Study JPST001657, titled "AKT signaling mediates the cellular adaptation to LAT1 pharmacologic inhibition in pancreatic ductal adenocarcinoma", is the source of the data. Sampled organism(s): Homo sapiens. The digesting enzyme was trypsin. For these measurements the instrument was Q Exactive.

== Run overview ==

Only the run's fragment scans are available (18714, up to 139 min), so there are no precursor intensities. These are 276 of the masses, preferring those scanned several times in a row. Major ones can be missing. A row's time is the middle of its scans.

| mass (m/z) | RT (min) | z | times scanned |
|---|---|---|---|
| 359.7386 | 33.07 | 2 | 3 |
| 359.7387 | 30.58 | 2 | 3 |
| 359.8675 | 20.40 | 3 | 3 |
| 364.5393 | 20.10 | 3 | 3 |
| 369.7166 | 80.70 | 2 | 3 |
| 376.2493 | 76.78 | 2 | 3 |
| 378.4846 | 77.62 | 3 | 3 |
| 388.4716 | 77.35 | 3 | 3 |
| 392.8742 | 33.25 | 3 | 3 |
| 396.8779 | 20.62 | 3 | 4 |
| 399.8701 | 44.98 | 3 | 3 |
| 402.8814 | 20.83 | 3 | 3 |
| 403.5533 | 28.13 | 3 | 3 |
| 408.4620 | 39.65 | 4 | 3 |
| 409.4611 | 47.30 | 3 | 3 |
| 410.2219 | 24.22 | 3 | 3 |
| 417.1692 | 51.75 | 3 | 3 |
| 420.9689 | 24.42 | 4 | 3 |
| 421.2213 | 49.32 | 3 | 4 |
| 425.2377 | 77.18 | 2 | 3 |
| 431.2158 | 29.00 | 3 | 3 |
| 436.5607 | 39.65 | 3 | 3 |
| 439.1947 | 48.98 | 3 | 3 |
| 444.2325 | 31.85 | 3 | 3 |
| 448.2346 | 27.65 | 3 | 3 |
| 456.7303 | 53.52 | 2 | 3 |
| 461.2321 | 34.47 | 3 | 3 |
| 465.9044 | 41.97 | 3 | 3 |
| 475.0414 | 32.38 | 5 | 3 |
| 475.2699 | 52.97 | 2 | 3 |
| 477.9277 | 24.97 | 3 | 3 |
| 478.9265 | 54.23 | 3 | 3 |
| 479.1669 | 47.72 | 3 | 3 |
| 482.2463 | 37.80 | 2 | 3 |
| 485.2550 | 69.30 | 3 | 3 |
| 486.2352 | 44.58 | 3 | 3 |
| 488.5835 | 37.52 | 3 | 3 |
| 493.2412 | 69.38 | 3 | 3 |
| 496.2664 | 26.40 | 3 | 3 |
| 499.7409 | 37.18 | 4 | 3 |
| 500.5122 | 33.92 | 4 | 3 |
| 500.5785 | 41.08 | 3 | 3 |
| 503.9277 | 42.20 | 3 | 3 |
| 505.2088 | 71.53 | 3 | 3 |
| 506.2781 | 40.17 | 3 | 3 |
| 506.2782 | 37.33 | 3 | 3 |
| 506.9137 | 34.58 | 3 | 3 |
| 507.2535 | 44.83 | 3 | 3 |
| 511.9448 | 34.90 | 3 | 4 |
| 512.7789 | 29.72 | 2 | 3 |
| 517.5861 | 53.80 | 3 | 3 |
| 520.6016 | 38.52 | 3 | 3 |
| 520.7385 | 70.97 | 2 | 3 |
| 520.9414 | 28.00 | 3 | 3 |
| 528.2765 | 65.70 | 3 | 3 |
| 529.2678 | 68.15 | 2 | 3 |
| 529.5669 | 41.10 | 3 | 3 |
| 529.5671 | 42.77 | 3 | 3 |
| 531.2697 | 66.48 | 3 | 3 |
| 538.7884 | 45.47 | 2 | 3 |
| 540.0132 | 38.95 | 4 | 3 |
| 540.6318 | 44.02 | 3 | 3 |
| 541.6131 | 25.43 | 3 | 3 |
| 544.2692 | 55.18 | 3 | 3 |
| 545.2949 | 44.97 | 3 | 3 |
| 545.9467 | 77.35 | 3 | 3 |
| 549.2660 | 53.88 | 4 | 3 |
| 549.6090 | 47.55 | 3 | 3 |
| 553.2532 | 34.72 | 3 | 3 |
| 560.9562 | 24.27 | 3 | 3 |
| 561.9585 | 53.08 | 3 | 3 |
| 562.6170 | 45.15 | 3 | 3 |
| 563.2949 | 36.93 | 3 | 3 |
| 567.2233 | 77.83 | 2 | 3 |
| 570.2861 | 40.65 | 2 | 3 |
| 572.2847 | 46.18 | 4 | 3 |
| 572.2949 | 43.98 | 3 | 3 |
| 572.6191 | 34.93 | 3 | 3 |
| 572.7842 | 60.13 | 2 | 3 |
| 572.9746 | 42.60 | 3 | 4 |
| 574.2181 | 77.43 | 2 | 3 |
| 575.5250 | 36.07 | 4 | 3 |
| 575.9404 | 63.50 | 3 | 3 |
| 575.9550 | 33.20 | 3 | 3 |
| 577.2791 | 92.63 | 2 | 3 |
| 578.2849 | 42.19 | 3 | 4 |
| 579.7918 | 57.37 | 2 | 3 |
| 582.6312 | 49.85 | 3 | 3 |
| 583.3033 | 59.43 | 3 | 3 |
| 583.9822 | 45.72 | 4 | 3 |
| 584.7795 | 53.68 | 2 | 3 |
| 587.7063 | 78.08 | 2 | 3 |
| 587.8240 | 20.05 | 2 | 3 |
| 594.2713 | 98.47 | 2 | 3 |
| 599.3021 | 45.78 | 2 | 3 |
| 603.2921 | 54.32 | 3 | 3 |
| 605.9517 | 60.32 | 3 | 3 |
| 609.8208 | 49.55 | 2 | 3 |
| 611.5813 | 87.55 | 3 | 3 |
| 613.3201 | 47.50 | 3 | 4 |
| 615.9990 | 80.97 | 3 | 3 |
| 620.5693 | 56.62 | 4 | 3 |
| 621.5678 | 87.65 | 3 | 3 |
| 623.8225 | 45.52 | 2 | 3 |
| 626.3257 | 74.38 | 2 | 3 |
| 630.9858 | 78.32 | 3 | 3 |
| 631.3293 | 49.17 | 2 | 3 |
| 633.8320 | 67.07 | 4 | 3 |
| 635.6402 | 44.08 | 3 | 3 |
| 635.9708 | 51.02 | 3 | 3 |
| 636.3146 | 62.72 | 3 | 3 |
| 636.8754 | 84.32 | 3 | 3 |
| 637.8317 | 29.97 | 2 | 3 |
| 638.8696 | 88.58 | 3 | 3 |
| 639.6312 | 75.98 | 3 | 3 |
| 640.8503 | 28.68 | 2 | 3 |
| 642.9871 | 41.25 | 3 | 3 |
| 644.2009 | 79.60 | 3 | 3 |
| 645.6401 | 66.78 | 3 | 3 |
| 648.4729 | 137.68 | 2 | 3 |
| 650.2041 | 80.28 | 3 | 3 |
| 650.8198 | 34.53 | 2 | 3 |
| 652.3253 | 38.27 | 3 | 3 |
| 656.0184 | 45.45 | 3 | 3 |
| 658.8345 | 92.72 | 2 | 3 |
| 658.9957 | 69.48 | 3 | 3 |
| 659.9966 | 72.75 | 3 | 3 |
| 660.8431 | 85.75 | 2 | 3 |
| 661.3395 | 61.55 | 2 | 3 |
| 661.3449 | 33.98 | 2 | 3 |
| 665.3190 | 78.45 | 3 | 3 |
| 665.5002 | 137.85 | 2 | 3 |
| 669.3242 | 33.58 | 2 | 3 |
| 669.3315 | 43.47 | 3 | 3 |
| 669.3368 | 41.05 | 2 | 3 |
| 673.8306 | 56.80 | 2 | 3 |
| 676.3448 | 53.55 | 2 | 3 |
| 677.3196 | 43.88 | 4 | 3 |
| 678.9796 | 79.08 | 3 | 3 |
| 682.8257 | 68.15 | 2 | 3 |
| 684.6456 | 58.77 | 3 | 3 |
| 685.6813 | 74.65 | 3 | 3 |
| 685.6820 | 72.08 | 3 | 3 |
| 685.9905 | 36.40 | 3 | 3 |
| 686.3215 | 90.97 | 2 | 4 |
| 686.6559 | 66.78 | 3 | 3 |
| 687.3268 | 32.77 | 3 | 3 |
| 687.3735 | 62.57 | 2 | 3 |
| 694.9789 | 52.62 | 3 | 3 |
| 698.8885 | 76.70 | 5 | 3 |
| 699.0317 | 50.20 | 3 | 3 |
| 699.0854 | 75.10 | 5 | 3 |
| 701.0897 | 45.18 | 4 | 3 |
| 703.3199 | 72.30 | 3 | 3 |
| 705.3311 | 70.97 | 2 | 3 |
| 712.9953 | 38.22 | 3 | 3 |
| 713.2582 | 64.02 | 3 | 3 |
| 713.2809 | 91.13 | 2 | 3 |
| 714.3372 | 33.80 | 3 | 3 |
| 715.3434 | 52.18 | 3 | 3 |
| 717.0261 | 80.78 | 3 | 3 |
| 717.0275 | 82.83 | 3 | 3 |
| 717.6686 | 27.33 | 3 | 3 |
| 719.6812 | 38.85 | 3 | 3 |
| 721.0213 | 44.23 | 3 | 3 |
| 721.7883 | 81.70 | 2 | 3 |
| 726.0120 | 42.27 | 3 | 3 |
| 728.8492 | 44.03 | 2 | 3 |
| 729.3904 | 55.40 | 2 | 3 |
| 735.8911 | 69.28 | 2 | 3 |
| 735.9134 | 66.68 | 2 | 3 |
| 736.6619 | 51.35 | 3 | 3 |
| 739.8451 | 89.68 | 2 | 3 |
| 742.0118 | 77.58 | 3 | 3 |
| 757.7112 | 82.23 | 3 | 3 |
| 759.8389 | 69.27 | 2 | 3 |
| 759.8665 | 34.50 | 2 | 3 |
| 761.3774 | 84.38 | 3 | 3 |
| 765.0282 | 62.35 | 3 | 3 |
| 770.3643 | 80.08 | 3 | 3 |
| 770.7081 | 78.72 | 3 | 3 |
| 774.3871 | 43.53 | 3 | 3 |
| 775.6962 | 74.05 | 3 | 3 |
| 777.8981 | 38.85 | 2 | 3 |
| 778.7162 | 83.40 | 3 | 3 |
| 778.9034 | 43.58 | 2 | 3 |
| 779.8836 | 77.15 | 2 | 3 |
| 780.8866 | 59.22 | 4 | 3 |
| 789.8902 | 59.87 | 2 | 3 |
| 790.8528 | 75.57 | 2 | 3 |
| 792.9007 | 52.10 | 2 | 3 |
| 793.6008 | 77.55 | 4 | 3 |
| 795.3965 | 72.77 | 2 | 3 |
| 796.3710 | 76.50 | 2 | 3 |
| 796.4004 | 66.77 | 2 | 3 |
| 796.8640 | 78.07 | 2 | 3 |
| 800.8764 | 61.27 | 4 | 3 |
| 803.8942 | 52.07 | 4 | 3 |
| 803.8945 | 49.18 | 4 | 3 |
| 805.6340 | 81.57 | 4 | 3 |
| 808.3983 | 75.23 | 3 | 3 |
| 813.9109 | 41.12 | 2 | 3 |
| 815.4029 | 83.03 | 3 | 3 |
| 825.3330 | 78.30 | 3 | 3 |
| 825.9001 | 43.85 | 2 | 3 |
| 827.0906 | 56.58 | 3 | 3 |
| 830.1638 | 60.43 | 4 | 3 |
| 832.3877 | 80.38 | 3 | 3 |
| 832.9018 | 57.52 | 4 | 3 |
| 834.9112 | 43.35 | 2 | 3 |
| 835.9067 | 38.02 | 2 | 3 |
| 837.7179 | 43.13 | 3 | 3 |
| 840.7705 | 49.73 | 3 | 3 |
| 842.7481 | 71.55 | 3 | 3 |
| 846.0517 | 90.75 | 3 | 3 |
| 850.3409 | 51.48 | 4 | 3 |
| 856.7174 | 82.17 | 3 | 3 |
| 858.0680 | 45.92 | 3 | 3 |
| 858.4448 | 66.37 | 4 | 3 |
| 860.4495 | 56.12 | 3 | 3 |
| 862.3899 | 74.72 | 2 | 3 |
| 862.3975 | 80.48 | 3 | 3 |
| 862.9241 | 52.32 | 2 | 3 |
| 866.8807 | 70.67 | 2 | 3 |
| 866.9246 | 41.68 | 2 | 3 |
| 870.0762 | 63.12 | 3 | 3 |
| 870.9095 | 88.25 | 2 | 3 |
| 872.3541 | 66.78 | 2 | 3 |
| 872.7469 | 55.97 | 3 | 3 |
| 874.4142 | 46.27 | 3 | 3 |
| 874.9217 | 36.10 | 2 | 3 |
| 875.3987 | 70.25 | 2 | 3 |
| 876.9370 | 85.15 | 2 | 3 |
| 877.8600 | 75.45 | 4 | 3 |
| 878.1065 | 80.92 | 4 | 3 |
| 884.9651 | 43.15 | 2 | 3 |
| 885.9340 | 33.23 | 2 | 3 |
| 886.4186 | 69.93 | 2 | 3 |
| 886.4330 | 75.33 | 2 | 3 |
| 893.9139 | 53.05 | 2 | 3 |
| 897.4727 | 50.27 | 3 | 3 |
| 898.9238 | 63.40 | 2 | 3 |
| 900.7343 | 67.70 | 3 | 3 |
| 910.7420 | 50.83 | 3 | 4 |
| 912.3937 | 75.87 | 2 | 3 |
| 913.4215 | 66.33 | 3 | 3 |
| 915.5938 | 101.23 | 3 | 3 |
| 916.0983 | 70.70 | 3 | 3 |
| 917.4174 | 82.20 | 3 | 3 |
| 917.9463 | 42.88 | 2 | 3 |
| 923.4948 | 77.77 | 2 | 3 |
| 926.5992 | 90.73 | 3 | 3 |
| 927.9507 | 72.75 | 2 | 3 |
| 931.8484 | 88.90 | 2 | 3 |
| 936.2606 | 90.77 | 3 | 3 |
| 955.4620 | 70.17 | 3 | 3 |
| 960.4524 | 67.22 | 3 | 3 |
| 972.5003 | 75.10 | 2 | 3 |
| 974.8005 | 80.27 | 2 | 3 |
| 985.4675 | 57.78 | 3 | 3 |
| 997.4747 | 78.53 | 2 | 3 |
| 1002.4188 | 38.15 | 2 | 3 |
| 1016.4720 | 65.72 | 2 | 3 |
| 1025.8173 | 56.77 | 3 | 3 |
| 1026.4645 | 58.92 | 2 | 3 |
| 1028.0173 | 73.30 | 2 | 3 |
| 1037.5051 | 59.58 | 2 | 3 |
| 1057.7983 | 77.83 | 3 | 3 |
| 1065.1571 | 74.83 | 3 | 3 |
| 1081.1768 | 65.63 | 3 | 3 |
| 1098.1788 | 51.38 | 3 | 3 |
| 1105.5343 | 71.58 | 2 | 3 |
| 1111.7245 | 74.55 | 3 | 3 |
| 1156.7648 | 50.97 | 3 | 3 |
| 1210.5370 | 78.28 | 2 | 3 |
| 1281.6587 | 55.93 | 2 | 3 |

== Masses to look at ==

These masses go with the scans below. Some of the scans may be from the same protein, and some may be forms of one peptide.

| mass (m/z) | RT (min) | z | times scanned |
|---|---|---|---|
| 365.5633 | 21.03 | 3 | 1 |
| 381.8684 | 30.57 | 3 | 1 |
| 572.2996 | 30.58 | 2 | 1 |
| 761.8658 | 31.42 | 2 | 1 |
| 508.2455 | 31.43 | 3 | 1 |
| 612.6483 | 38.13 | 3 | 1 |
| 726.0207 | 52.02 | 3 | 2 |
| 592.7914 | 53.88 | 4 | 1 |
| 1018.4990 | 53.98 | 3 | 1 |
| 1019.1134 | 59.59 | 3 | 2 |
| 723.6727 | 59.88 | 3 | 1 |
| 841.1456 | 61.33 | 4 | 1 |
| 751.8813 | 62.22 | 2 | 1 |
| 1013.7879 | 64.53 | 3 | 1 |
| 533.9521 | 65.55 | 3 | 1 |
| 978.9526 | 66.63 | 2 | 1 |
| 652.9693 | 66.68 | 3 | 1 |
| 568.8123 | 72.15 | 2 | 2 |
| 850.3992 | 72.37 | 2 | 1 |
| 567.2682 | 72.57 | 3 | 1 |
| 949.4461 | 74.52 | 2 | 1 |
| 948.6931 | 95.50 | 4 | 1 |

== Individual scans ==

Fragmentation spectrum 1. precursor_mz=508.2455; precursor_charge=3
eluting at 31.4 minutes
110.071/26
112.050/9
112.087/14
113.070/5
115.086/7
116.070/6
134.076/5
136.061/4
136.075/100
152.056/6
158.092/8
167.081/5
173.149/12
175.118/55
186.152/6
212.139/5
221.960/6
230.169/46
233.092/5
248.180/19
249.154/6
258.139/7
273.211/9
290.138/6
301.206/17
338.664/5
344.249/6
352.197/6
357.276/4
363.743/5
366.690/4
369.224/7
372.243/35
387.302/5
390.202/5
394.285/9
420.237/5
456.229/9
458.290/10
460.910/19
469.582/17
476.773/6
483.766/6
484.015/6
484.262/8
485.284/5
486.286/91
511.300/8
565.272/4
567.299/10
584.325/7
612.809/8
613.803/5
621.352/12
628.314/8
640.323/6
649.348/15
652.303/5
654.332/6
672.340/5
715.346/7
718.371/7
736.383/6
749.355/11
Peaks accounted for: 175.118 y1 +R | 301.206 b1 +(tmt)-A | 372.243 b2 +A | 486.286 b3 +N | 649.348 b4 +Y | 736.383 b5 +S | 158.092 y1-NH3 | 718.371 b5-H2O | 273.211 a1 | 344.249 a2 | 458.290 a3 | 621.352 a4 | 112.087 imm R-NH3 | 136.075 imm Y | 230.169 tag ion
Leading candidate: (tmt)-AANYSSTS(ph)TRR
How sure: 35%
Runners-up: (tmt)-AANYSST(ph)STRR (prob. 20%); (tmt)-AANYSSTST(ph)RR (prob. 20%); (tmt)-AANYSS(ph)TSTRR (prob. 20%)
The site of the modification is ambiguous.
Source protein: Transmembrane protein 43 (TMEM43, Q9BTV4)

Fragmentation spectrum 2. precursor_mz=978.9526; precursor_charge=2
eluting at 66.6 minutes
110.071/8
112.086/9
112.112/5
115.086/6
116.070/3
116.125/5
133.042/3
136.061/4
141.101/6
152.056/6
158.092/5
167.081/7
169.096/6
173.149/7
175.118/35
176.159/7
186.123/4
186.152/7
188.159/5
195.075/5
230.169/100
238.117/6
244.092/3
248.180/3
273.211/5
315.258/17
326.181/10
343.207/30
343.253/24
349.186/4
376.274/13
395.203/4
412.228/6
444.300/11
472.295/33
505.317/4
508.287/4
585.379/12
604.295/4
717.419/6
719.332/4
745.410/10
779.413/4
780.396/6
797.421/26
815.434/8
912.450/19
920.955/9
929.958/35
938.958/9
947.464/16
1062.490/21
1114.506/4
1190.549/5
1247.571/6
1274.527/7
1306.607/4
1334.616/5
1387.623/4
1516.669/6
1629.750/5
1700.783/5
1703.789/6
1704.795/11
Peaks accounted for: 175.118 y1 +R | 343.207 y3 +PA | 343.253 b1 +(tmt)-L | 472.295 b2 +E | 585.379 b3 +L | 745.410 b4 +C(cam) | 947.464 b6 +SD | 1062.490 b7 +D | 1190.549 b8 +Q | 1247.571 b9 +G | 1334.616 b10 +S | 158.092 y1-NH3 | 326.181 y3-NH3 | 412.228 y4-H3PO4 | 797.421 y8-H3PO4 | 912.450 y9-H3PO4 | 1114.506 y11-H3PO4 | 1274.527 y12-H3PO4 | 1387.623 y13-H3PO4 | 1516.669 y14-H3PO4 | 315.258 a1 | 444.300 a2 | 1306.607 a10 | 929.958 precursor-H3PO4²⁺ | 141.101 internal-PA-CO | 169.096 internal-PA | 244.092 internal-DQ | 112.086 imm R-NH3 | 133.042 imm C(cam) | 230.169 tag ion
Leading candidate: (tmt)-LELC(cam)SDDQGSLS(ph)PAR
How sure: 98%
Source protein: Nuclear factor of activated T-cells, cytoplasmic 3 (NFATC3, Q12968)

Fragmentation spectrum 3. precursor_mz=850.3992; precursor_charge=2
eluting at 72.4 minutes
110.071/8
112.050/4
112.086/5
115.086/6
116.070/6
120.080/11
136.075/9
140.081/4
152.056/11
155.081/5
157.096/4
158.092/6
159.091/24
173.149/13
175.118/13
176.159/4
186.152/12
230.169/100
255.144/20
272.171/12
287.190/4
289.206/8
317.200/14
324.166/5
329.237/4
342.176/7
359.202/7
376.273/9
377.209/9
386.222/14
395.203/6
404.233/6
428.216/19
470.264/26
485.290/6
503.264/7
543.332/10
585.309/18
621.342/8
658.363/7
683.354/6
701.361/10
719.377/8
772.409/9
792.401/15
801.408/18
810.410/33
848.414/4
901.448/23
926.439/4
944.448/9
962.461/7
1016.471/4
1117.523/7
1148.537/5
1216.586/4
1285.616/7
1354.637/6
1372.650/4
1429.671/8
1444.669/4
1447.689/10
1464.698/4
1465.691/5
Peaks accounted for: 175.118 y1 +R | 272.171 y2 +P | 359.202 y3 +S | 658.363 y5 +WL | 772.409 y6 +N | 901.448 y7 +E | 1016.471 y8 +D | 1117.523 y9 +T | 1216.586 y10 +V | 317.200 b1 +(tmt)-S | 158.092 y1-NH3 | 255.144 y2-NH3 | 342.176 y3-NH3 | 1285.616 y11-H3PO4 | 386.222 b2-H3PO4 | 485.290 b3-H3PO4 | 701.361 b5-H3PO4 | 944.448 b7-H3PO4 | 289.206 a1 | 801.408 precursor-H3PO4²⁺ | 112.086 imm R-NH3 | 159.091 imm W | 230.169 tag ion
Leading candidate: (tmt)-SS(ph)VTDENWLSPR
How sure: 98%
Source protein: Nuclear factor of activated T-cells, cytoplasmic 3 (NFATC3, Q12968)

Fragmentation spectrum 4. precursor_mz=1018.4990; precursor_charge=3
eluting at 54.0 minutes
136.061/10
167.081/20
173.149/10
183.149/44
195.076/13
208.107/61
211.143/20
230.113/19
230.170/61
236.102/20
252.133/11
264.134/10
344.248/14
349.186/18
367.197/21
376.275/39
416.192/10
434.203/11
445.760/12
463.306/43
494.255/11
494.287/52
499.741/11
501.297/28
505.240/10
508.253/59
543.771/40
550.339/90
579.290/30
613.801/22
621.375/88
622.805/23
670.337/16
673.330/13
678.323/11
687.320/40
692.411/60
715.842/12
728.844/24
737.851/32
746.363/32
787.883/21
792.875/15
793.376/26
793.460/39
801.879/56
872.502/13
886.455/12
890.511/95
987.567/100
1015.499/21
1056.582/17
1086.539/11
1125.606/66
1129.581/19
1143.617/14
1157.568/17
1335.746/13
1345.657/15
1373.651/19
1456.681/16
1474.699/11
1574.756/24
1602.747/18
Peaks accounted for: 376.275 y1 +K(tmt) | 463.306 y2 +S | 550.339 y3 +S | 621.375 y4 +A | 692.411 y5 +A | 793.460 y6 +T | 890.511 y7 +P | 445.760 y7²⁺ | 987.567 y8 +P | 494.287 y8²⁺ | 501.297 b2 +(tmt)-RD | 886.455 b6 | 1015.499 b7 +E | 508.253 b7²⁺ | 1086.539 b8 +A | 543.771 b8²⁺ | 1157.568 b9 +A | 579.290 b9²⁺ | 622.805 b10²⁺ +S | 1373.651 b11 +E | 687.320 b11²⁺ | 1474.699 b12 +T | 737.851 b12²⁺ | 1602.747 b13 +Q | 801.879 b13²⁺ | 872.502 y7-H2O | 1056.582 y9-H3PO4 | 1143.617 y10-H3PO4 | 670.337 b4-NH3 | 499.741 b7-NH3²⁺ | 613.801 b10-H2O²⁺ | 678.323 b11-H2O²⁺ | 1456.681 b12-H2O | 728.844 b12-H2O²⁺ | 792.875 b13-H2O²⁺ | 1129.581 a9 | 1345.657 a11 | 1574.756 a13 | 183.149 internal-PL-CO | 211.143 internal-PL | 230.113 internal-TQ | 367.197 internal-PPTA | 230.170 tag ion | 793.376 b13-H2O²⁺ M+1
Leading candidate: (tmt)-RDGEAQEAASETQPLSS(ph)PPTAASSK(tmt)
How sure: 95%
Source protein: Calcineurin-binding protein cabin-1 (CABIN1, Q9Y6J0)

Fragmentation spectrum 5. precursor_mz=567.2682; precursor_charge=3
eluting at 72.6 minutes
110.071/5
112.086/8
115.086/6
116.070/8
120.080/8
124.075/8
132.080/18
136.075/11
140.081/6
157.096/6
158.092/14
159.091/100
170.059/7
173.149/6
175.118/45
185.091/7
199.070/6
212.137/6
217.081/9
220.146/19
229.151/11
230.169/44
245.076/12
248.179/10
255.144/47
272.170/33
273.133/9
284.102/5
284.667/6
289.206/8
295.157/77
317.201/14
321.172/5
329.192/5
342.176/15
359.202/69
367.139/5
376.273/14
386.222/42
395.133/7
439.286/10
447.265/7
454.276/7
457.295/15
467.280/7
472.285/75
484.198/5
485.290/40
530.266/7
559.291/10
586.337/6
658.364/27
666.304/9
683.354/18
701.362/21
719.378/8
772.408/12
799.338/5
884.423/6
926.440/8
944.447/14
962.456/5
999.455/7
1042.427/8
The same neutral mass as scan 3, at another charge and at about the same time. The peaks in common include that scan's b1, y1, y2, y3, y5 and y6.
Peaks accounted for: 175.118 y1 +R | 272.170 y2 +P | 359.202 y3 +S | 472.285 y4 +L | 658.364 y5 +W | 772.408 y6 +N | 317.201 b1 +(tmt)-S | 484.198 b2 +S(ph) | 799.338 b5 +VTD | 1042.427 b7 +EN | 158.092 y1-NH3 | 255.144 y2-NH3 | 342.176 y3-NH3 | 454.276 y4-H2O | 321.172 y5-NH3²⁺ | 884.423 y7-NH3 | 999.455 y8-NH3 | 386.222 b2-H3PO4 | 485.290 b3-H3PO4 | 586.337 b4-H3PO4 | 666.304 b4-H2O | 701.362 b5-H3PO4 | 944.447 b7-H3PO4 | 289.206 a1 | 157.096 internal-SP-CO | 185.091 internal-SP | 199.070 internal-TD-H2O | 217.081 internal-TD | 245.076 internal-DE | 112.086 imm R-NH3 | 159.091 imm W | 230.169 tag ion
Leading candidate: (tmt)-SS(ph)VTDENWLSPR
How sure: 98%
Source protein: Nuclear factor of activated T-cells, cytoplasmic 3 (NFATC3, Q12968)

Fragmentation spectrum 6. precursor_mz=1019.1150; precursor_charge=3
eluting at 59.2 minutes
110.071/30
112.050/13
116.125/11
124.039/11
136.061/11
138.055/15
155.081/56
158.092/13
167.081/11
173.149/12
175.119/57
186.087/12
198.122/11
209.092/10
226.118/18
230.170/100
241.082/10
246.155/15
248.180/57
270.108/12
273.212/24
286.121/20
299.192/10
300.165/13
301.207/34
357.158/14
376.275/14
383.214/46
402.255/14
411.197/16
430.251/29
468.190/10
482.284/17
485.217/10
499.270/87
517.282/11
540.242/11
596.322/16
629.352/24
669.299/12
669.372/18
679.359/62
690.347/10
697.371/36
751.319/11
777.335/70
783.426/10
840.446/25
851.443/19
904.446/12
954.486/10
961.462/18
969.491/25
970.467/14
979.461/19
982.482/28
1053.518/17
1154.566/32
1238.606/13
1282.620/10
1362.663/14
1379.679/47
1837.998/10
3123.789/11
Peaks accounted for: 175.119 y1 +R | 246.155 y2 +A | 383.214 y3 +H | 482.284 y4 +V | 629.352 y5 +F | 904.446 y8 +GAM(ox) | 301.207 b1 +(tmt)-A | 430.251 b2 +E | 517.282 b3 +S | 158.092 y1-NH3 | 783.426 y7-CH4SO | 840.446 y8-CH4SO | 969.491 y9-CH4SO | 1154.566 y11-CH4SO | 1379.679 y14-CH4SO | 499.270 b3-H2O | 596.322 b4-H2O | 697.371 b5-H3PO4 | 777.335 b5-H2O | 851.443 b7-H3PO4 | 982.482 b8-H3PO4 | 1053.518 b9-H3PO4 | 1238.606 b11-H3PO4 | 273.212 a1 | 402.255 a2 | 155.081 internal-PG | 186.087 internal-QG | 226.118 internal-PGA | 286.121 internal-PGM | 357.158 internal-PGMA | 411.197 internal-PGAGQ | 485.217 internal-PGMAQ | 540.242 internal-PGAGQE | 110.071 imm H | 230.170 tag ion
Leading candidate: (tmt)-AESPT(ph)PGMAQGM(ox)EPGAGQEGAM(ox)FVHAR
How sure: 99%
Source protein: Vacuolar fusion protein MON1 homolog A (MON1A, Q86VX9)

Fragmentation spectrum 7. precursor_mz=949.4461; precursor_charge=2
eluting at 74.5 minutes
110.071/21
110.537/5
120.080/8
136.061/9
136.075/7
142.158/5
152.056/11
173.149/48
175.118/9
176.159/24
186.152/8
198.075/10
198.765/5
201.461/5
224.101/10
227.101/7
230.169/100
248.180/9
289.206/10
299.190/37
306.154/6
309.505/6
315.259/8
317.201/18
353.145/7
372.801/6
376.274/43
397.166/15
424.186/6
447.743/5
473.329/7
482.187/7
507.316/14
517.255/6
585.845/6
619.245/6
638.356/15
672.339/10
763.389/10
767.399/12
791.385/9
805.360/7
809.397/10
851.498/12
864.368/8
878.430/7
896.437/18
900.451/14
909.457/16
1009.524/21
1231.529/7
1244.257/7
Peaks accounted for: 376.274 y1 +K(tmt) | 507.316 y2 +M | 638.356 y3 +M | 767.399 y4 +E | 896.437 y5 +E | 1009.524 y6 +L | 397.166 b1 +(tmt)-S(ph) | 878.430 y5-H2O | 791.385 b5-H3PO4 | 517.255 b7-H3PO4²⁺ | 900.451 precursor-H3PO4²⁺ | 110.071 imm H | 230.169 tag ion
Leading candidate: (tmt)-S(ph)PEEHLEEMMK(tmt)
How sure: 99%
Source protein: Tyrosine-protein kinase BAZ1B (BAZ1B, Q9UIG0)

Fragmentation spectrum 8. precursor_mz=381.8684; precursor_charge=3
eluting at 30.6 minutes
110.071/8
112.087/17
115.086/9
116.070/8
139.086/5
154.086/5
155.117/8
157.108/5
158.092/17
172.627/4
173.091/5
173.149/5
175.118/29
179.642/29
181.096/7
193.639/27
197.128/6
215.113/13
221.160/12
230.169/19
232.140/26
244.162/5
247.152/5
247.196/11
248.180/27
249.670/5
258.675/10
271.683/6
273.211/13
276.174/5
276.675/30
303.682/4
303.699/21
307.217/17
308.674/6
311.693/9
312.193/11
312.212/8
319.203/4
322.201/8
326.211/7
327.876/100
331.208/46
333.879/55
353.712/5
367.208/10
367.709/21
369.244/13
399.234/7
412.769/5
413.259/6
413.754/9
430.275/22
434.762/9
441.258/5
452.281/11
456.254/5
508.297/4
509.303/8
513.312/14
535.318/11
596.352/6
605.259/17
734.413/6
Peaks accounted for: 175.118 y1 +R | 232.140 y2 +G | 331.208 y3 +V | 430.275 y4 +V | 193.639 b1²⁺ +(tmt)-R | 157.108 y1-H2O | 158.092 y1-NH3 | 215.113 y2-NH3 | 513.312 y5-H3PO4 | 308.674 b3-H3PO4²⁺ | 112.087 imm R-NH3 | 230.169 tag ion
Leading candidate: (tmt)-RM(ox)T(ph)VVGR
How sure: 99%
Source protein: FAS-associated factor 2 (FAF2, Q96CS3)

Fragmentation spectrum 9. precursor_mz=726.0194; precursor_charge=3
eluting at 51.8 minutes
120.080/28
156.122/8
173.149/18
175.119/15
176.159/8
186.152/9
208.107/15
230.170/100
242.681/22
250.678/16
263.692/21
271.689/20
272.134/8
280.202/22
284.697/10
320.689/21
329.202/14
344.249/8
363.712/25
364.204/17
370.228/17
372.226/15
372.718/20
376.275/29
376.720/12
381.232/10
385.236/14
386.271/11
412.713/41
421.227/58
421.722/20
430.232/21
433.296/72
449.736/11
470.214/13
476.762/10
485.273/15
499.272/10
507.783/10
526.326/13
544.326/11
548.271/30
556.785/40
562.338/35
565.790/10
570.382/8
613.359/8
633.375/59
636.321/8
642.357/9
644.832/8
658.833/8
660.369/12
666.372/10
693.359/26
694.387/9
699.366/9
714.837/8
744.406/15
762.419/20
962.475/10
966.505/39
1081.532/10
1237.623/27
Peaks accounted for: 376.275 y1 +K(tmt) | 433.296 y2 +G | 562.338 y3 +E | 633.375 y4 +A | 762.419 y5 +E | 966.505 y7 +GF | 1081.532 y8 +D | 1237.623 y10 +GV | 386.271 b1 +(tmt)-R | 271.689 b2²⁺ +R | 329.202 b3²⁺ +D | 470.214 b5²⁺ +S(ph)D | 544.326 y3-H2O | 744.406 y5-H2O | 320.689 b3-NH3²⁺ | 363.712 b4-H3PO4²⁺ | 421.227 b5-H3PO4²⁺ | 449.736 b6-H3PO4²⁺ | 499.272 b7-H3PO4²⁺ | 556.785 b8-H3PO4²⁺ | 658.833 b10-H3PO4²⁺ | 693.359 precursor-H3PO4³⁺ | 272.134 internal-RD | 120.080 imm F | 230.170 tag ion
Leading candidate: (tmt)-RRDS(ph)DGVDGFEAEGK(tmt)
How sure: 99%
Source protein: Zinc finger RNA-binding protein (ZFR, Q96KR1)

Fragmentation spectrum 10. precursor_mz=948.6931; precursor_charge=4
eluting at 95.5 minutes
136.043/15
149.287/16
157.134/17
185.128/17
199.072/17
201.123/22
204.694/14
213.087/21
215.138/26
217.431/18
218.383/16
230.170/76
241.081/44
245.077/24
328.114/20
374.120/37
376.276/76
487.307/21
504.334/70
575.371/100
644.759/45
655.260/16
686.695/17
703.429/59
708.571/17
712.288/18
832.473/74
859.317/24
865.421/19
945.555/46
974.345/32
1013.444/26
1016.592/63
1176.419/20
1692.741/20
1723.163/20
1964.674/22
Peaks accounted for: 376.276 y1 +K(tmt) | 504.334 y2 +Q | 575.371 y3 +A | 703.429 y4 +Q | 832.473 y5 +E | 945.555 y6 +L | 1016.592 y7 +A | 655.260 b4 | 712.288 b5 +G | 859.317 b6 +M(ox) | 974.345 b7 +D | 487.307 y2-NH3 | 157.134 internal-AL-CO | 185.128 internal-AL | 215.138 internal-LT | 245.077 internal-ED | 374.120 internal-EDE | 230.170 tag ion
Leading candidate: (tmt)-GS(ph)NSGM(ox)DSNIDLTIVEDEEEESVALEQAQK(tmt)
How sure: 55%
Runners-up: (tmt)-GSNS(ph)GM(ox)DSNIDLTIVEDEEEESVALEQAQK(tmt) (prob. 35%)
The site of the modification is ambiguous.
Source protein: Caveolae-associated protein 2 (CAVIN2, O95810)

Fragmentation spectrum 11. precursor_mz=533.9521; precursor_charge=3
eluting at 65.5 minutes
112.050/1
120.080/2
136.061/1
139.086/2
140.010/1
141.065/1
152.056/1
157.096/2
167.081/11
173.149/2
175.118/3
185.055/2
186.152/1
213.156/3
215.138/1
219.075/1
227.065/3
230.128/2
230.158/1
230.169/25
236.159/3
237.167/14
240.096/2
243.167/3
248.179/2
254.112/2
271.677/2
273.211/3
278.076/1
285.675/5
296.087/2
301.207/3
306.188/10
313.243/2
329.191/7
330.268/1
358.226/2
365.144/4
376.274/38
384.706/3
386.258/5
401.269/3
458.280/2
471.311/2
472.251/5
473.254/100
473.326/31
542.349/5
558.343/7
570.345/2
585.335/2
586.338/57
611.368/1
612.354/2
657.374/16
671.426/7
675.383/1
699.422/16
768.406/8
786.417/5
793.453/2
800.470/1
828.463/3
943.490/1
Peaks accounted for: 175.118 y1 +R | 586.338 y5 | 657.374 y6 +A | 329.191 y6²⁺ | 786.417 y7 +E | 301.207 b1 +(tmt)-A | 358.226 b2 +G | 943.490 b7 | 768.406 y7-H2O | 384.706 y7-H2O²⁺ | 273.211 a1 | 230.169 tag ion
Leading candidate: (tmt)-AGGRQDEAGTPRR
How sure: 30%
Runners-up: another sequence or form (prob. 70%)
Source protein: DENN domain-containing protein 4B (DENND4B, O75064), if the peptide is right

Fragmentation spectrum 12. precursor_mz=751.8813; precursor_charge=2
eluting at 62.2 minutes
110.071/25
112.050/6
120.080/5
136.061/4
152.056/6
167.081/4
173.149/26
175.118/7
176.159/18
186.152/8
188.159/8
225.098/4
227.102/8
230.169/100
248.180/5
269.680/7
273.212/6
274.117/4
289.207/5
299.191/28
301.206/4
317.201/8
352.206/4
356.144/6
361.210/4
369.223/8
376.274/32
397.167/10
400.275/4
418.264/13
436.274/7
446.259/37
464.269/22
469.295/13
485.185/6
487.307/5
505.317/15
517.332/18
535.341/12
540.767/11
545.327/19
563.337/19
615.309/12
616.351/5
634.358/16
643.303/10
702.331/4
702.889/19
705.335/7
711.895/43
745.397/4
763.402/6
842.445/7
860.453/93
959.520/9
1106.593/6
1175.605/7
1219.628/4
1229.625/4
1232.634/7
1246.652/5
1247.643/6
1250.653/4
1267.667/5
Peaks accounted for: 376.274 y1 +K(tmt) | 505.317 y2 +E | 634.358 y3 +E | 763.402 y4 +E | 860.453 y5 +P | 959.520 y6 +V | 1106.593 y7 +F | 397.167 b1 +(tmt)-S(ph) | 643.303 b3 +FV | 487.307 y2-H2O | 616.351 y3-H2O | 745.397 y4-H2O | 842.445 y5-H2O | 446.259 b2-H3PO4 | 545.327 b3-H3PO4 | 615.309 a3 | 702.889 precursor-H3PO4²⁺ | 356.144 internal-PEE | 485.185 internal-PEEE | 120.080 imm F | 230.169 tag ion
Leading candidate: (tmt)-S(ph)FVPEEEK(tmt)
How sure: 99%
Source protein: PHD finger protein 14 (PHF14, O94880)

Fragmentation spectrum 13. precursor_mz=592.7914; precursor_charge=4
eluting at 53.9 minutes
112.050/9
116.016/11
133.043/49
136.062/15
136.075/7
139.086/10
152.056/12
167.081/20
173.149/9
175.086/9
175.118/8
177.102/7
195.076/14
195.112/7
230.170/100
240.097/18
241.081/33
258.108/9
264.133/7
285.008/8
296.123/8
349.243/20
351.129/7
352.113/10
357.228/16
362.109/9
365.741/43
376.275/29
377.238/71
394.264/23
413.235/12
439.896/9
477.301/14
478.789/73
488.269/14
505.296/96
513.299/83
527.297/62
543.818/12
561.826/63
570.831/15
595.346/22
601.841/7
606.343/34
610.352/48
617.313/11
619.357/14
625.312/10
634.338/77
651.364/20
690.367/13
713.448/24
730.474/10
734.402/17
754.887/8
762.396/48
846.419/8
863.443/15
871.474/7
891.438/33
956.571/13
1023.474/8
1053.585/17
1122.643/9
Peaks accounted for: 376.275 y1 +K(tmt) | 730.474 y4 +PTR | 365.741 y4²⁺ | 956.571 y6 +PE | 478.789 y6²⁺ | 439.896 y9³⁺ +PPS(ph) | 377.238 b1 +(tmt)-F | 505.296 b2 +Q | 634.338 b3 +E | 762.396 b4 +Q | 891.438 b5 +E | 713.448 y4-NH3 | 357.228 y4-NH3²⁺ | 513.299 y7-H3PO4²⁺ | 1122.643 y8-H3PO4 | 561.826 y8-H3PO4²⁺ | 610.352 y9-H3PO4²⁺ | 690.367 y10-H3PO4²⁺ | 754.887 y11-H3PO4²⁺ | 488.269 b2-NH3 | 617.313 b3-NH3 | 349.243 a1 | 477.301 a2 | 606.343 a3 | 734.402 a4 | 863.443 a5 | 195.112 internal-PP | 240.097 internal-QE-H2O | 258.108 internal-QE | 362.109 internal-PPS(ph) | 133.043 imm C(cam) | 230.170 tag ion
Leading candidate: (tmt)-FQEQEC(cam)PPS(ph)PEPTRK(tmt)
How sure: 99%
Source protein: Ras-related protein R-Ras2 (RRAS2, P62070)

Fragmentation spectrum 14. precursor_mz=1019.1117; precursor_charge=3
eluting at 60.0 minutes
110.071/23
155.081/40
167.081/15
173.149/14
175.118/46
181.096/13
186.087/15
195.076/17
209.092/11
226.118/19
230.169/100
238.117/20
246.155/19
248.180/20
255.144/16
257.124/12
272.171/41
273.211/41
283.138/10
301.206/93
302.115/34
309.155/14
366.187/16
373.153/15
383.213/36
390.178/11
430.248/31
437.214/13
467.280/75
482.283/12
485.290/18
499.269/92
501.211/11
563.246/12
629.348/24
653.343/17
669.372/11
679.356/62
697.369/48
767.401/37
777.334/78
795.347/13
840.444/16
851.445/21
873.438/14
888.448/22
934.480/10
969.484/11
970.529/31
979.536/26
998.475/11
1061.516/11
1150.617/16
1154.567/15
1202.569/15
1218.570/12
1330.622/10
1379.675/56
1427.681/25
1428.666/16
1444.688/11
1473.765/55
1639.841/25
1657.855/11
Same precursor as scan 6. A modification may sit on another residue here, which would move the fragments between the two sites. Recurring here: that scan's b1, b2, y1, y2, y3, y4 and y5.
Peaks accounted for: 175.118 y1 +R | 246.155 y2 +A | 383.213 y3 +H | 482.283 y4 +V | 629.348 y5 +F | 888.448 y8 +GAM | 1202.569 y11 +GQE | 1330.622 y13 +GA | 1427.681 y14 +P | 301.206 b1 +(tmt)-A | 430.248 b2 +E | 795.347 b5 +S(ph)PT | 366.187 y3-NH3 | 499.269 b3-H3PO4 | 697.369 b5-H3PO4 | 777.334 b5-H2O | 851.445 b7-H3PO4 | 998.475 b8-H3PO4 | 273.211 a1 | 186.087 internal-GAG | 226.118 internal-PGA | 257.124 internal-AQG | 283.138 internal-PGAG | 302.115 internal-PGM(ox) | 373.153 internal-PGM(ox)A | 501.211 internal-PGM(ox)AQ | 110.071 imm H | 230.169 tag ion
Leading candidate: (tmt)-AES(ph)PTPGM(ox)AQGM(ox)EPGAGQEGAMFVHAR
How sure: 99%
Source protein: Vacuolar fusion protein MON1 homolog A (MON1A, Q86VX9)

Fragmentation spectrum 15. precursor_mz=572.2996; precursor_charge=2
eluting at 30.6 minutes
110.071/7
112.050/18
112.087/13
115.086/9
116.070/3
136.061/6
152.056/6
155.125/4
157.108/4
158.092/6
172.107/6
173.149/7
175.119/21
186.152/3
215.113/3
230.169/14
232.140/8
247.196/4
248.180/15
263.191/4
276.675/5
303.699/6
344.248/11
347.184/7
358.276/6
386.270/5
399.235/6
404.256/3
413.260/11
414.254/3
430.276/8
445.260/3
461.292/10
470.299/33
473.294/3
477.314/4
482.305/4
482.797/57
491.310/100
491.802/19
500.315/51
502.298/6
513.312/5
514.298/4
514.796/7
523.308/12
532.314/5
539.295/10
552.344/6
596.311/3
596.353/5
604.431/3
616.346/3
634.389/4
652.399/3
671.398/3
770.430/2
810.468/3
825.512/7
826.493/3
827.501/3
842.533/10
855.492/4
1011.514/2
The same neutral mass as scan 8, in a different charge state and at about the same time. Recurring here: that scan's y1, y2 and y4.
Peaks accounted for: 175.119 y1 +R | 232.140 y2 +G | 430.276 y4 +VV | 386.270 b1 +(tmt)-R | 157.108 y1-H2O | 158.092 y1-NH3 | 215.113 y2-NH3 | 513.312 y5-H3PO4 | 616.346 b3-H3PO4 | 358.276 a1 | 523.308 precursor-H3PO4²⁺ | 112.087 imm R-NH3 | 230.169 tag ion
Leading candidate: (tmt)-RM(ox)T(ph)VVGR
How sure: 90%
Source protein: FAS-associated factor 2 (FAF2, Q96CS3)

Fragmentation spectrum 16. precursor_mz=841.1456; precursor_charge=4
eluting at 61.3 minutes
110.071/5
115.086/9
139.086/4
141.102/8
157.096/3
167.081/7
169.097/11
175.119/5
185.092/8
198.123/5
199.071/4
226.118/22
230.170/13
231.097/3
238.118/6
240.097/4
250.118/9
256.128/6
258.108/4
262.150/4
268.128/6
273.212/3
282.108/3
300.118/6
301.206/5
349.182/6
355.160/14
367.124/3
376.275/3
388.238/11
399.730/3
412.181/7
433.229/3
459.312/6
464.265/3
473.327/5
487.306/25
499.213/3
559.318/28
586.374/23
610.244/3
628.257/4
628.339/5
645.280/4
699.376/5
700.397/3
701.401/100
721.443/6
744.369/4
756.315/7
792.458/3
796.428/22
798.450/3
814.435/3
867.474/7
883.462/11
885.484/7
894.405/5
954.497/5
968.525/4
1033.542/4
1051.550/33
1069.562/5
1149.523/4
Peaks accounted for: 175.119 y1 +R | 262.150 y2 +S | 349.182 y3 +S | 559.318 y5 +PL | 894.405 y8 +PAS(ph) | 1149.523 y11 +PAS | 301.206 b1 +(tmt)-A | 388.238 b2 +S | 487.306 b3 +V | 586.374 b4 +V | 701.401 b5 +D | 798.450 b6 +P | 885.484 b7 +S | 628.339 y6-H3PO4 | 699.376 y7-H3PO4 | 796.428 y8-H3PO4 | 883.462 y9-H3PO4 | 954.497 y10-H3PO4 | 1051.550 y11-H3PO4 | 867.474 b7-H2O | 968.525 b8-H2O | 273.212 a1 | 459.312 a3 | 141.102 internal-PA-CO | 157.096 internal-PS-CO | 167.081 internal-PS-H2O | 169.097 internal-PA | 185.092 internal-PS | 198.123 internal-PQ-CO | 226.118 internal-PQ | 231.097 internal-TE | 238.118 internal-SPA-H2O | 240.097 internal-QE-H2O | 256.128 internal-SPA | 258.108 internal-QE | 282.108 internal-DPS-H2O | 300.118 internal-DPS | 355.160 internal-PQE | 412.181 internal-PQEG | 499.213 internal-PQEGS | 628.257 internal-PQEGSE | 230.170 tag ion
Leading candidate: (tmt)-ASVVDPSTESSPAPQEGSEQPASPAS(ph)PLSSR
How sure: 99%
Source protein: TBC1 domain family member 9B (TBC1D9B, Q66K14)

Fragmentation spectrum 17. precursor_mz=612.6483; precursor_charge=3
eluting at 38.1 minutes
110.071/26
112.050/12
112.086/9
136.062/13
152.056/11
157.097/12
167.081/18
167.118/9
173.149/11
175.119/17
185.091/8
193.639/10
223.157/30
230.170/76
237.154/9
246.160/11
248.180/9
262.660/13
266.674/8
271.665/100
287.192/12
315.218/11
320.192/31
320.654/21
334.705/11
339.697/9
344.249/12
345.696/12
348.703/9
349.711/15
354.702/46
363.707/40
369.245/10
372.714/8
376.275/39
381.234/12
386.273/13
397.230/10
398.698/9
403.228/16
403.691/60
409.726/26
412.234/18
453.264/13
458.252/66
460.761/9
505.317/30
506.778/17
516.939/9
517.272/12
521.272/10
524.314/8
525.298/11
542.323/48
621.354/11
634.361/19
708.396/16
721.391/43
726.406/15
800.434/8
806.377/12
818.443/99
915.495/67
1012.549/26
Peaks accounted for: 376.275 y1 +K(tmt) | 505.317 y2 +E | 634.361 y3 +E | 721.391 y4 +S | 818.443 y5 +P | 409.726 y5²⁺ | 915.495 y6 +P | 458.252 y6²⁺ | 1012.549 y7 +P | 506.778 y7²⁺ | 386.273 b1 +(tmt)-R | 193.639 b1²⁺ | 237.154 b2²⁺ +S | 320.654 b3²⁺ +S(ph) | 800.434 y5-H2O | 542.323 b3-H3PO4 | 271.665 b3-H3PO4²⁺ | 320.192 b4-H3PO4²⁺ | 726.406 b5-H3PO4 | 806.377 b5-H2O | 363.707 b5-H3PO4²⁺ | 403.691 b5-H2O²⁺ | 412.234 b6-H3PO4²⁺ | 460.761 b7-H3PO4²⁺ | 157.097 internal-PS-CO | 167.081 internal-PS-H2O | 185.091 internal-PS | 112.086 imm R-NH3 | 230.170 tag ion
Leading candidate: (tmt)-RSS(ph)PSPPPSEEK(tmt)
How sure: 95%
Source protein: Sorting nexin-11 (SNX11, Q9Y5W9)

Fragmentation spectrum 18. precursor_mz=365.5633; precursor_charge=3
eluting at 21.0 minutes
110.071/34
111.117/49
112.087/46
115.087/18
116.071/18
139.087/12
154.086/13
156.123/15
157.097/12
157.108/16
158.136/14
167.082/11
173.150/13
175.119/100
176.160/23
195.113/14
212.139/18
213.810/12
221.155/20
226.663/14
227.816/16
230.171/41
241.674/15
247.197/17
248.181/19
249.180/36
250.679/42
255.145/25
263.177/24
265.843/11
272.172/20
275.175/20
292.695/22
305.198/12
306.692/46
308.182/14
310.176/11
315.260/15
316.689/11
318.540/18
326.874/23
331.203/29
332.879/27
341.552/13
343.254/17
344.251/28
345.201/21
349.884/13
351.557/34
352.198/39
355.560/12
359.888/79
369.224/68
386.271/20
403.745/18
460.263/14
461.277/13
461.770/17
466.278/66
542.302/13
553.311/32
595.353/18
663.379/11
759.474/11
Peaks accounted for: 175.119 y1 +R | 272.172 y2 +P | 369.224 y3 +P | 466.278 y4 +P | 553.311 y5 +S | 386.271 b1 +(tmt)-R | 157.108 y1-H2O | 255.145 y2-NH3 | 352.198 y3-NH3 | 263.177 b2-NH3²⁺ | 306.692 b3-NH3²⁺ | 403.745 b5-NH3²⁺ | 359.888 precursor-NH3³⁺ | 112.087 imm R-NH3 | 230.171 tag ion
Leading candidate: (tmt)-RRSPPPR
How sure: 90%
Source protein: Serine/arginine-rich splicing factor 3 (SRSF3, P84103) (or a close relative)

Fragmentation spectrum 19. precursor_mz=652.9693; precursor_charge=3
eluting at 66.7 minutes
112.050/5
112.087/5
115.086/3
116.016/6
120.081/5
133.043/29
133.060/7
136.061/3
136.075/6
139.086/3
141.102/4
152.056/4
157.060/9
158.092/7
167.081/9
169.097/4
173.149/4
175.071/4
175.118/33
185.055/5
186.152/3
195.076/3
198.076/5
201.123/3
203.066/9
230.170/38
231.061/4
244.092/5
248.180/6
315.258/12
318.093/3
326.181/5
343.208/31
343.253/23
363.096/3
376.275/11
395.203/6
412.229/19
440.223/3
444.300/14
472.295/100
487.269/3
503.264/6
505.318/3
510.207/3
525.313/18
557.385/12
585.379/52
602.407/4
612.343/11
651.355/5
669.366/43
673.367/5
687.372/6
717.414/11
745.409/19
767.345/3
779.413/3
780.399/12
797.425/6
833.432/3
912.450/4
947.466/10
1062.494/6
Same neutral mass as scan 2, in a different charge state and at about the same time. Shared peaks include scan 2's b1, b2, b3, b4, b6, b7, y1 and y3.
Peaks accounted for: 175.118 y1 +R | 343.208 y3 +PA | 510.207 y4 +S(ph) | 767.345 y7 +GSL | 343.253 b1 +(tmt)-L | 472.295 b2 +E | 585.379 b3 +L | 745.409 b4 +C(cam) | 947.466 b6 +SD | 1062.494 b7 +D | 158.092 y1-NH3 | 326.181 y3-NH3 | 412.229 y4-H3PO4 | 525.313 y5-H3PO4 | 612.343 y6-H3PO4 | 669.366 y7-H3PO4 | 797.425 y8-H3PO4 | 912.450 y9-H3PO4 | 315.258 a1 | 444.300 a2 | 557.385 a3 | 717.414 a4 | 141.102 internal-PA-CO | 169.097 internal-PA | 175.071 internal-SD-CO | 185.055 internal-SD-H2O | 201.123 internal-SL | 203.066 internal-SD | 231.061 internal-DD | 244.092 internal-DQ | 318.093 internal-SDD | 363.096 internal-C(cam)SD | 112.087 imm R-NH3 | 133.043 imm C(cam) | 230.170 tag ion
Leading candidate: (tmt)-LELC(cam)SDDQGSLS(ph)PAR
How sure: 99%
Source protein: Nuclear factor of activated T-cells, cytoplasmic 3 (NFATC3, Q12968)

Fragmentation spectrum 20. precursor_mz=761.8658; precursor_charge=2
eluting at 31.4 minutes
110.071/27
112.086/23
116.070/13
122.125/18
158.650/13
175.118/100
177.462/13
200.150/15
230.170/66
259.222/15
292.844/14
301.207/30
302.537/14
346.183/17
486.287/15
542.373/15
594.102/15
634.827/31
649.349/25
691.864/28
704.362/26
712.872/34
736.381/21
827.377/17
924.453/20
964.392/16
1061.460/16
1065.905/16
Peaks accounted for: 175.118 y1 +R | 301.207 b1 +(tmt)-A | 486.287 b3 +AN | 649.349 b4 +Y | 736.381 b5 +S | 924.453 b7 +ST | 712.872 precursor-H3PO4²⁺ | 112.086 imm R-NH3 | 230.170 tag ion
Leading candidate: (tmt)-AANYSSTS(ph)TRR
How sure: 30%
Runners-up: (tmt)-AANYSS(ph)TSTRR (prob. 25%); (tmt)-AANYSST(ph)STRR (prob. 20%); (tmt)-AANYSSTST(ph)RR (prob. 20%)
The site of the modification is ambiguous.
Source protein: Transmembrane protein 43 (TMEM43, Q9BTV4)

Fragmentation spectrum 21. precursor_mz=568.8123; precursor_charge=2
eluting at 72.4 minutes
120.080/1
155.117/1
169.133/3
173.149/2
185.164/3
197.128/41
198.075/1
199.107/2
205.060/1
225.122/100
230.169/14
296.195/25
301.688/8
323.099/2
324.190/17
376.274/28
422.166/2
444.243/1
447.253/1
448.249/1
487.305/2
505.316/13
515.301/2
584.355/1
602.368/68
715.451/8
Peaks accounted for: 376.274 y1 +K(tmt) | 505.316 y2 +E | 602.368 y3 +P | 715.451 y4 +I | 323.099 b2 +(ac)-S(ph)L | 422.166 b3 +V | 487.305 y2-H2O | 584.355 y3-H2O | 225.122 b2-H3PO4 | 324.190 b3-H3PO4 | 230.169 tag ion
Leading candidate: (ac)-S(ph)LVIPEK(tmt)
How sure: 99%
Source protein: Small ribosomal subunit protein uS13 (RPS18, P62269)

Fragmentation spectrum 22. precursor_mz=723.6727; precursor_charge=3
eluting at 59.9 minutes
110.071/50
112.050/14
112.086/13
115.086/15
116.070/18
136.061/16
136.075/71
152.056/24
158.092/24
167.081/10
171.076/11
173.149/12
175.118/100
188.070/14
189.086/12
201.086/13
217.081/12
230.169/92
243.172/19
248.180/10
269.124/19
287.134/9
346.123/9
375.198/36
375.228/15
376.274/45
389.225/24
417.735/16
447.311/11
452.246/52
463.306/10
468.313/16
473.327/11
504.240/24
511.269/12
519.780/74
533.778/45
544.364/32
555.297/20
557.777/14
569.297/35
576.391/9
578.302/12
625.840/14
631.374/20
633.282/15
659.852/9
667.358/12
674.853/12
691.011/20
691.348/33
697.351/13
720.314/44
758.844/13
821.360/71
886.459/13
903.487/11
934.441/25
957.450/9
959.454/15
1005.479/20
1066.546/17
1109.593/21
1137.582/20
Peaks accounted for: 175.118 y1 +R | 375.198 y3 +AE | 504.240 y4 +E | 633.282 y5 +E | 720.314 y6 +S | 821.360 y7 +T | 934.441 y8 +L | 1005.479 y9 +A | 243.172 b2²⁺ +(tmt)-VR | 389.225 b4²⁺ +YE | 417.735 b5²⁺ +G | 158.092 y1-NH3 | 287.134 y2-NH3 | 468.313 b2-NH3 | 631.374 b3-NH3 | 903.487 b6-H3PO4 | 452.246 b6-H3PO4²⁺ | 1066.546 b7-H3PO4 | 533.778 b7-H3PO4²⁺ | 1137.582 b8-H3PO4 | 569.297 b8-H3PO4²⁺ | 625.840 b9-H3PO4²⁺ | 691.011 precursor-H3PO4³⁺ | 171.076 internal-TS-H2O | 189.086 internal-TS | 201.086 internal-EA | 217.081 internal-SE | 346.123 internal-SEE | 112.086 imm R-NH3 | 136.075 imm Y | 230.169 tag ion | 691.348 precursor-H3PO4³⁺ M+1
Leading candidate: (tmt)-VRYEGS(ph)YALTSEEAER
How sure: 99%
Source protein: Caveolae-associated protein 2 (CAVIN2, O95810)

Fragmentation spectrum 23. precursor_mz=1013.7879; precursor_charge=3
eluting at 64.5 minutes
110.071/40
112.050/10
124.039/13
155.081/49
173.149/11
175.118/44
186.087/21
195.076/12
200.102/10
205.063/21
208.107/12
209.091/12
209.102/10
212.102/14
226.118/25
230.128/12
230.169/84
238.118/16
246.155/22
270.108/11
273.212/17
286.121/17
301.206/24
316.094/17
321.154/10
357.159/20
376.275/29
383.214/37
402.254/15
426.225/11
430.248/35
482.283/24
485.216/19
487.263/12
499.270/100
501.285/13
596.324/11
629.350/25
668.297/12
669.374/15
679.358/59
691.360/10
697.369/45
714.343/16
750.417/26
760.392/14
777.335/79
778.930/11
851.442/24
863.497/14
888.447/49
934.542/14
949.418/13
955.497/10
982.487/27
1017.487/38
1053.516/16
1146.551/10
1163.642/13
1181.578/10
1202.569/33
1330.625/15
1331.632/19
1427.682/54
Relative to scan 14, the neutral mass is about 15.97 Da lighter. The peaks in common include that scan's y2, y3, y4, y5, y8, y11, y13 and y14.
Peaks accounted for: 175.118 y1 +R | 246.155 y2 +A | 383.214 y3 +H | 482.283 y4 +V | 629.350 y5 +F | 760.392 y6 +M | 888.447 y8 +GA | 1017.487 y9 +E | 1202.569 y11 +GQ | 1330.625 y13 +GA | 1427.682 y14 +P | 714.343 y14²⁺ | 301.206 b1 +(tmt)-A | 430.248 b2 +E | 949.418 b7 | 499.270 b3-H3PO4 | 596.324 b4-H3PO4 | 697.369 b5-H3PO4 | 777.335 b5-H2O | 851.442 b7-H3PO4 | 982.487 b8-H3PO4 | 1053.516 b9-H3PO4 | 1181.578 b10-H3PO4 | 273.212 a1 | 402.254 a2 | 155.081 internal-PG | 186.087 internal-QG | 200.102 internal-AQ | 205.063 internal-GM(ox) | 209.102 internal-HA | 226.118 internal-PGA | 286.121 internal-PGM | 357.159 internal-PGMA | 485.216 internal-PGMAQ | 110.071 imm H | 230.169 tag ion | 1331.632 y13 M+1
Leading candidate: (tmt)-AES(ph)PTPGMAQGM(ox)EPGAGQEGAMFVHAR
How sure: 98%
Source protein: Vacuolar fusion protein MON1 homolog A (MON1A, Q86VX9)

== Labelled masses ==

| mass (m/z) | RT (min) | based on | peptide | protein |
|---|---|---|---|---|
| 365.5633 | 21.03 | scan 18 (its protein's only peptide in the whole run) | (tmt)-RRSPPPR | SRSF3 (or a close relative) (rests on one peptide) |
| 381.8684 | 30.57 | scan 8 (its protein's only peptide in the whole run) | (tmt)-RM(ox)T(ph)VVGR | FAF2 (rests on one peptide) |
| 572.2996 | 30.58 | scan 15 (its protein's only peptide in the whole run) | (tmt)-RM(ox)T(ph)VVGR | FAF2 (rests on one peptide) |
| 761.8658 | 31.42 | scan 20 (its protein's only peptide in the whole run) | (tmt)-AANYSSTS(ph)TRR (site uncertain) | TMEM43 (rests on one peptide) |
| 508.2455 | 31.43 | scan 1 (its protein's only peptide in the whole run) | (tmt)-AANYSSTS(ph)TRR (site uncertain) | TMEM43 (rests on one peptide) |
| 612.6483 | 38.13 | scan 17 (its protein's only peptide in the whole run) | (tmt)-RSS(ph)PSPPPSEEK(tmt) | SNX11 (rests on one peptide) |
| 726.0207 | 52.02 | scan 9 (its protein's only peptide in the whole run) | (tmt)-RRDS(ph)DGVDGFEAEGK(tmt) | ZFR (rests on one peptide) |
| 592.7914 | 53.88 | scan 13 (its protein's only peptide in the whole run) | (tmt)-FQEQEC(cam)PPS(ph)PEPTRK(tmt) | RRAS2 (rests on one peptide) |
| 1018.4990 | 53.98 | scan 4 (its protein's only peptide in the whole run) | (tmt)-RDGEAQEAASETQPLSS(ph)PPTAASSK(tmt) | CABIN1 (rests on one peptide) |
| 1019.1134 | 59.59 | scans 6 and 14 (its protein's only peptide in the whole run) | (tmt)-AESPT(ph)PGMAQGM(ox)EPGAGQEGAM(ox)FVHAR | MON1A (rests on one peptide) |
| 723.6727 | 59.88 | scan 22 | (tmt)-VRYEGS(ph)YALTSEEAER | CAVIN2 |
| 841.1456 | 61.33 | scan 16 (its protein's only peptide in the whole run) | (tmt)-ASVVDPSTESSPAPQEGSEQPASPAS(ph)PLSSR | TBC1D9B (rests on one peptide) |
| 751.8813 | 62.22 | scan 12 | (tmt)-S(ph)FVPEEEK(tmt) | PHF14 |
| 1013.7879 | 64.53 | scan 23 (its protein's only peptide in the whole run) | (tmt)-AES(ph)PTPGMAQGM(ox)EPGAGQEGAMFVHAR | MON1A (rests on one peptide) |
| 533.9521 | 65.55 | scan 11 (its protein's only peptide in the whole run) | (tmt)-AGGRQDEAGTPRR (only a guess) | DENND4B, if the peptide is right (rests on one peptide) |
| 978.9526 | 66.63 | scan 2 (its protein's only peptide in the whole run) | (tmt)-LELC(cam)SDDQGSLS(ph)PAR | NFATC3 (rests on one peptide) |
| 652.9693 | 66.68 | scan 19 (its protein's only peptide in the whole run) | (tmt)-LELC(cam)SDDQGSLS(ph)PAR | NFATC3 (rests on one peptide) |
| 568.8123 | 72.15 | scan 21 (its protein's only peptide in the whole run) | (ac)-S(ph)LVIPEK(tmt) | RPS18 (rests on one peptide) |
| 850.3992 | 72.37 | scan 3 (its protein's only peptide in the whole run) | (tmt)-SS(ph)VTDENWLSPR | NFATC3 (rests on one peptide) |
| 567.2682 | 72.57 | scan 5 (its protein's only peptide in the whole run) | (tmt)-SS(ph)VTDENWLSPR | NFATC3 (rests on one peptide) |
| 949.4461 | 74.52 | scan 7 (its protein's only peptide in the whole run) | (tmt)-S(ph)PEEHLEEMMK(tmt) | BAZ1B (rests on one peptide) |
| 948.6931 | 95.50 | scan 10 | (tmt)-GS(ph)NSGM(ox)DSNIDLTIVEDEEEESVALEQAQK(tmt) (site uncertain) | CAVIN2 |

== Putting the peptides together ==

- Scans 2, 3, 5 and 19: 2 peptides of Nuclear factor of activated T-cells, cytoplasmic 3 (NFATC3, Q12968). These scans cover residues 247-258 and 355-369 of its 1075 residues.
- Scans 10 and 22: 2 peptides of Caveolae-associated protein 2 (CAVIN2, O95810). These scans cover residues 363-408 of its 425 residues.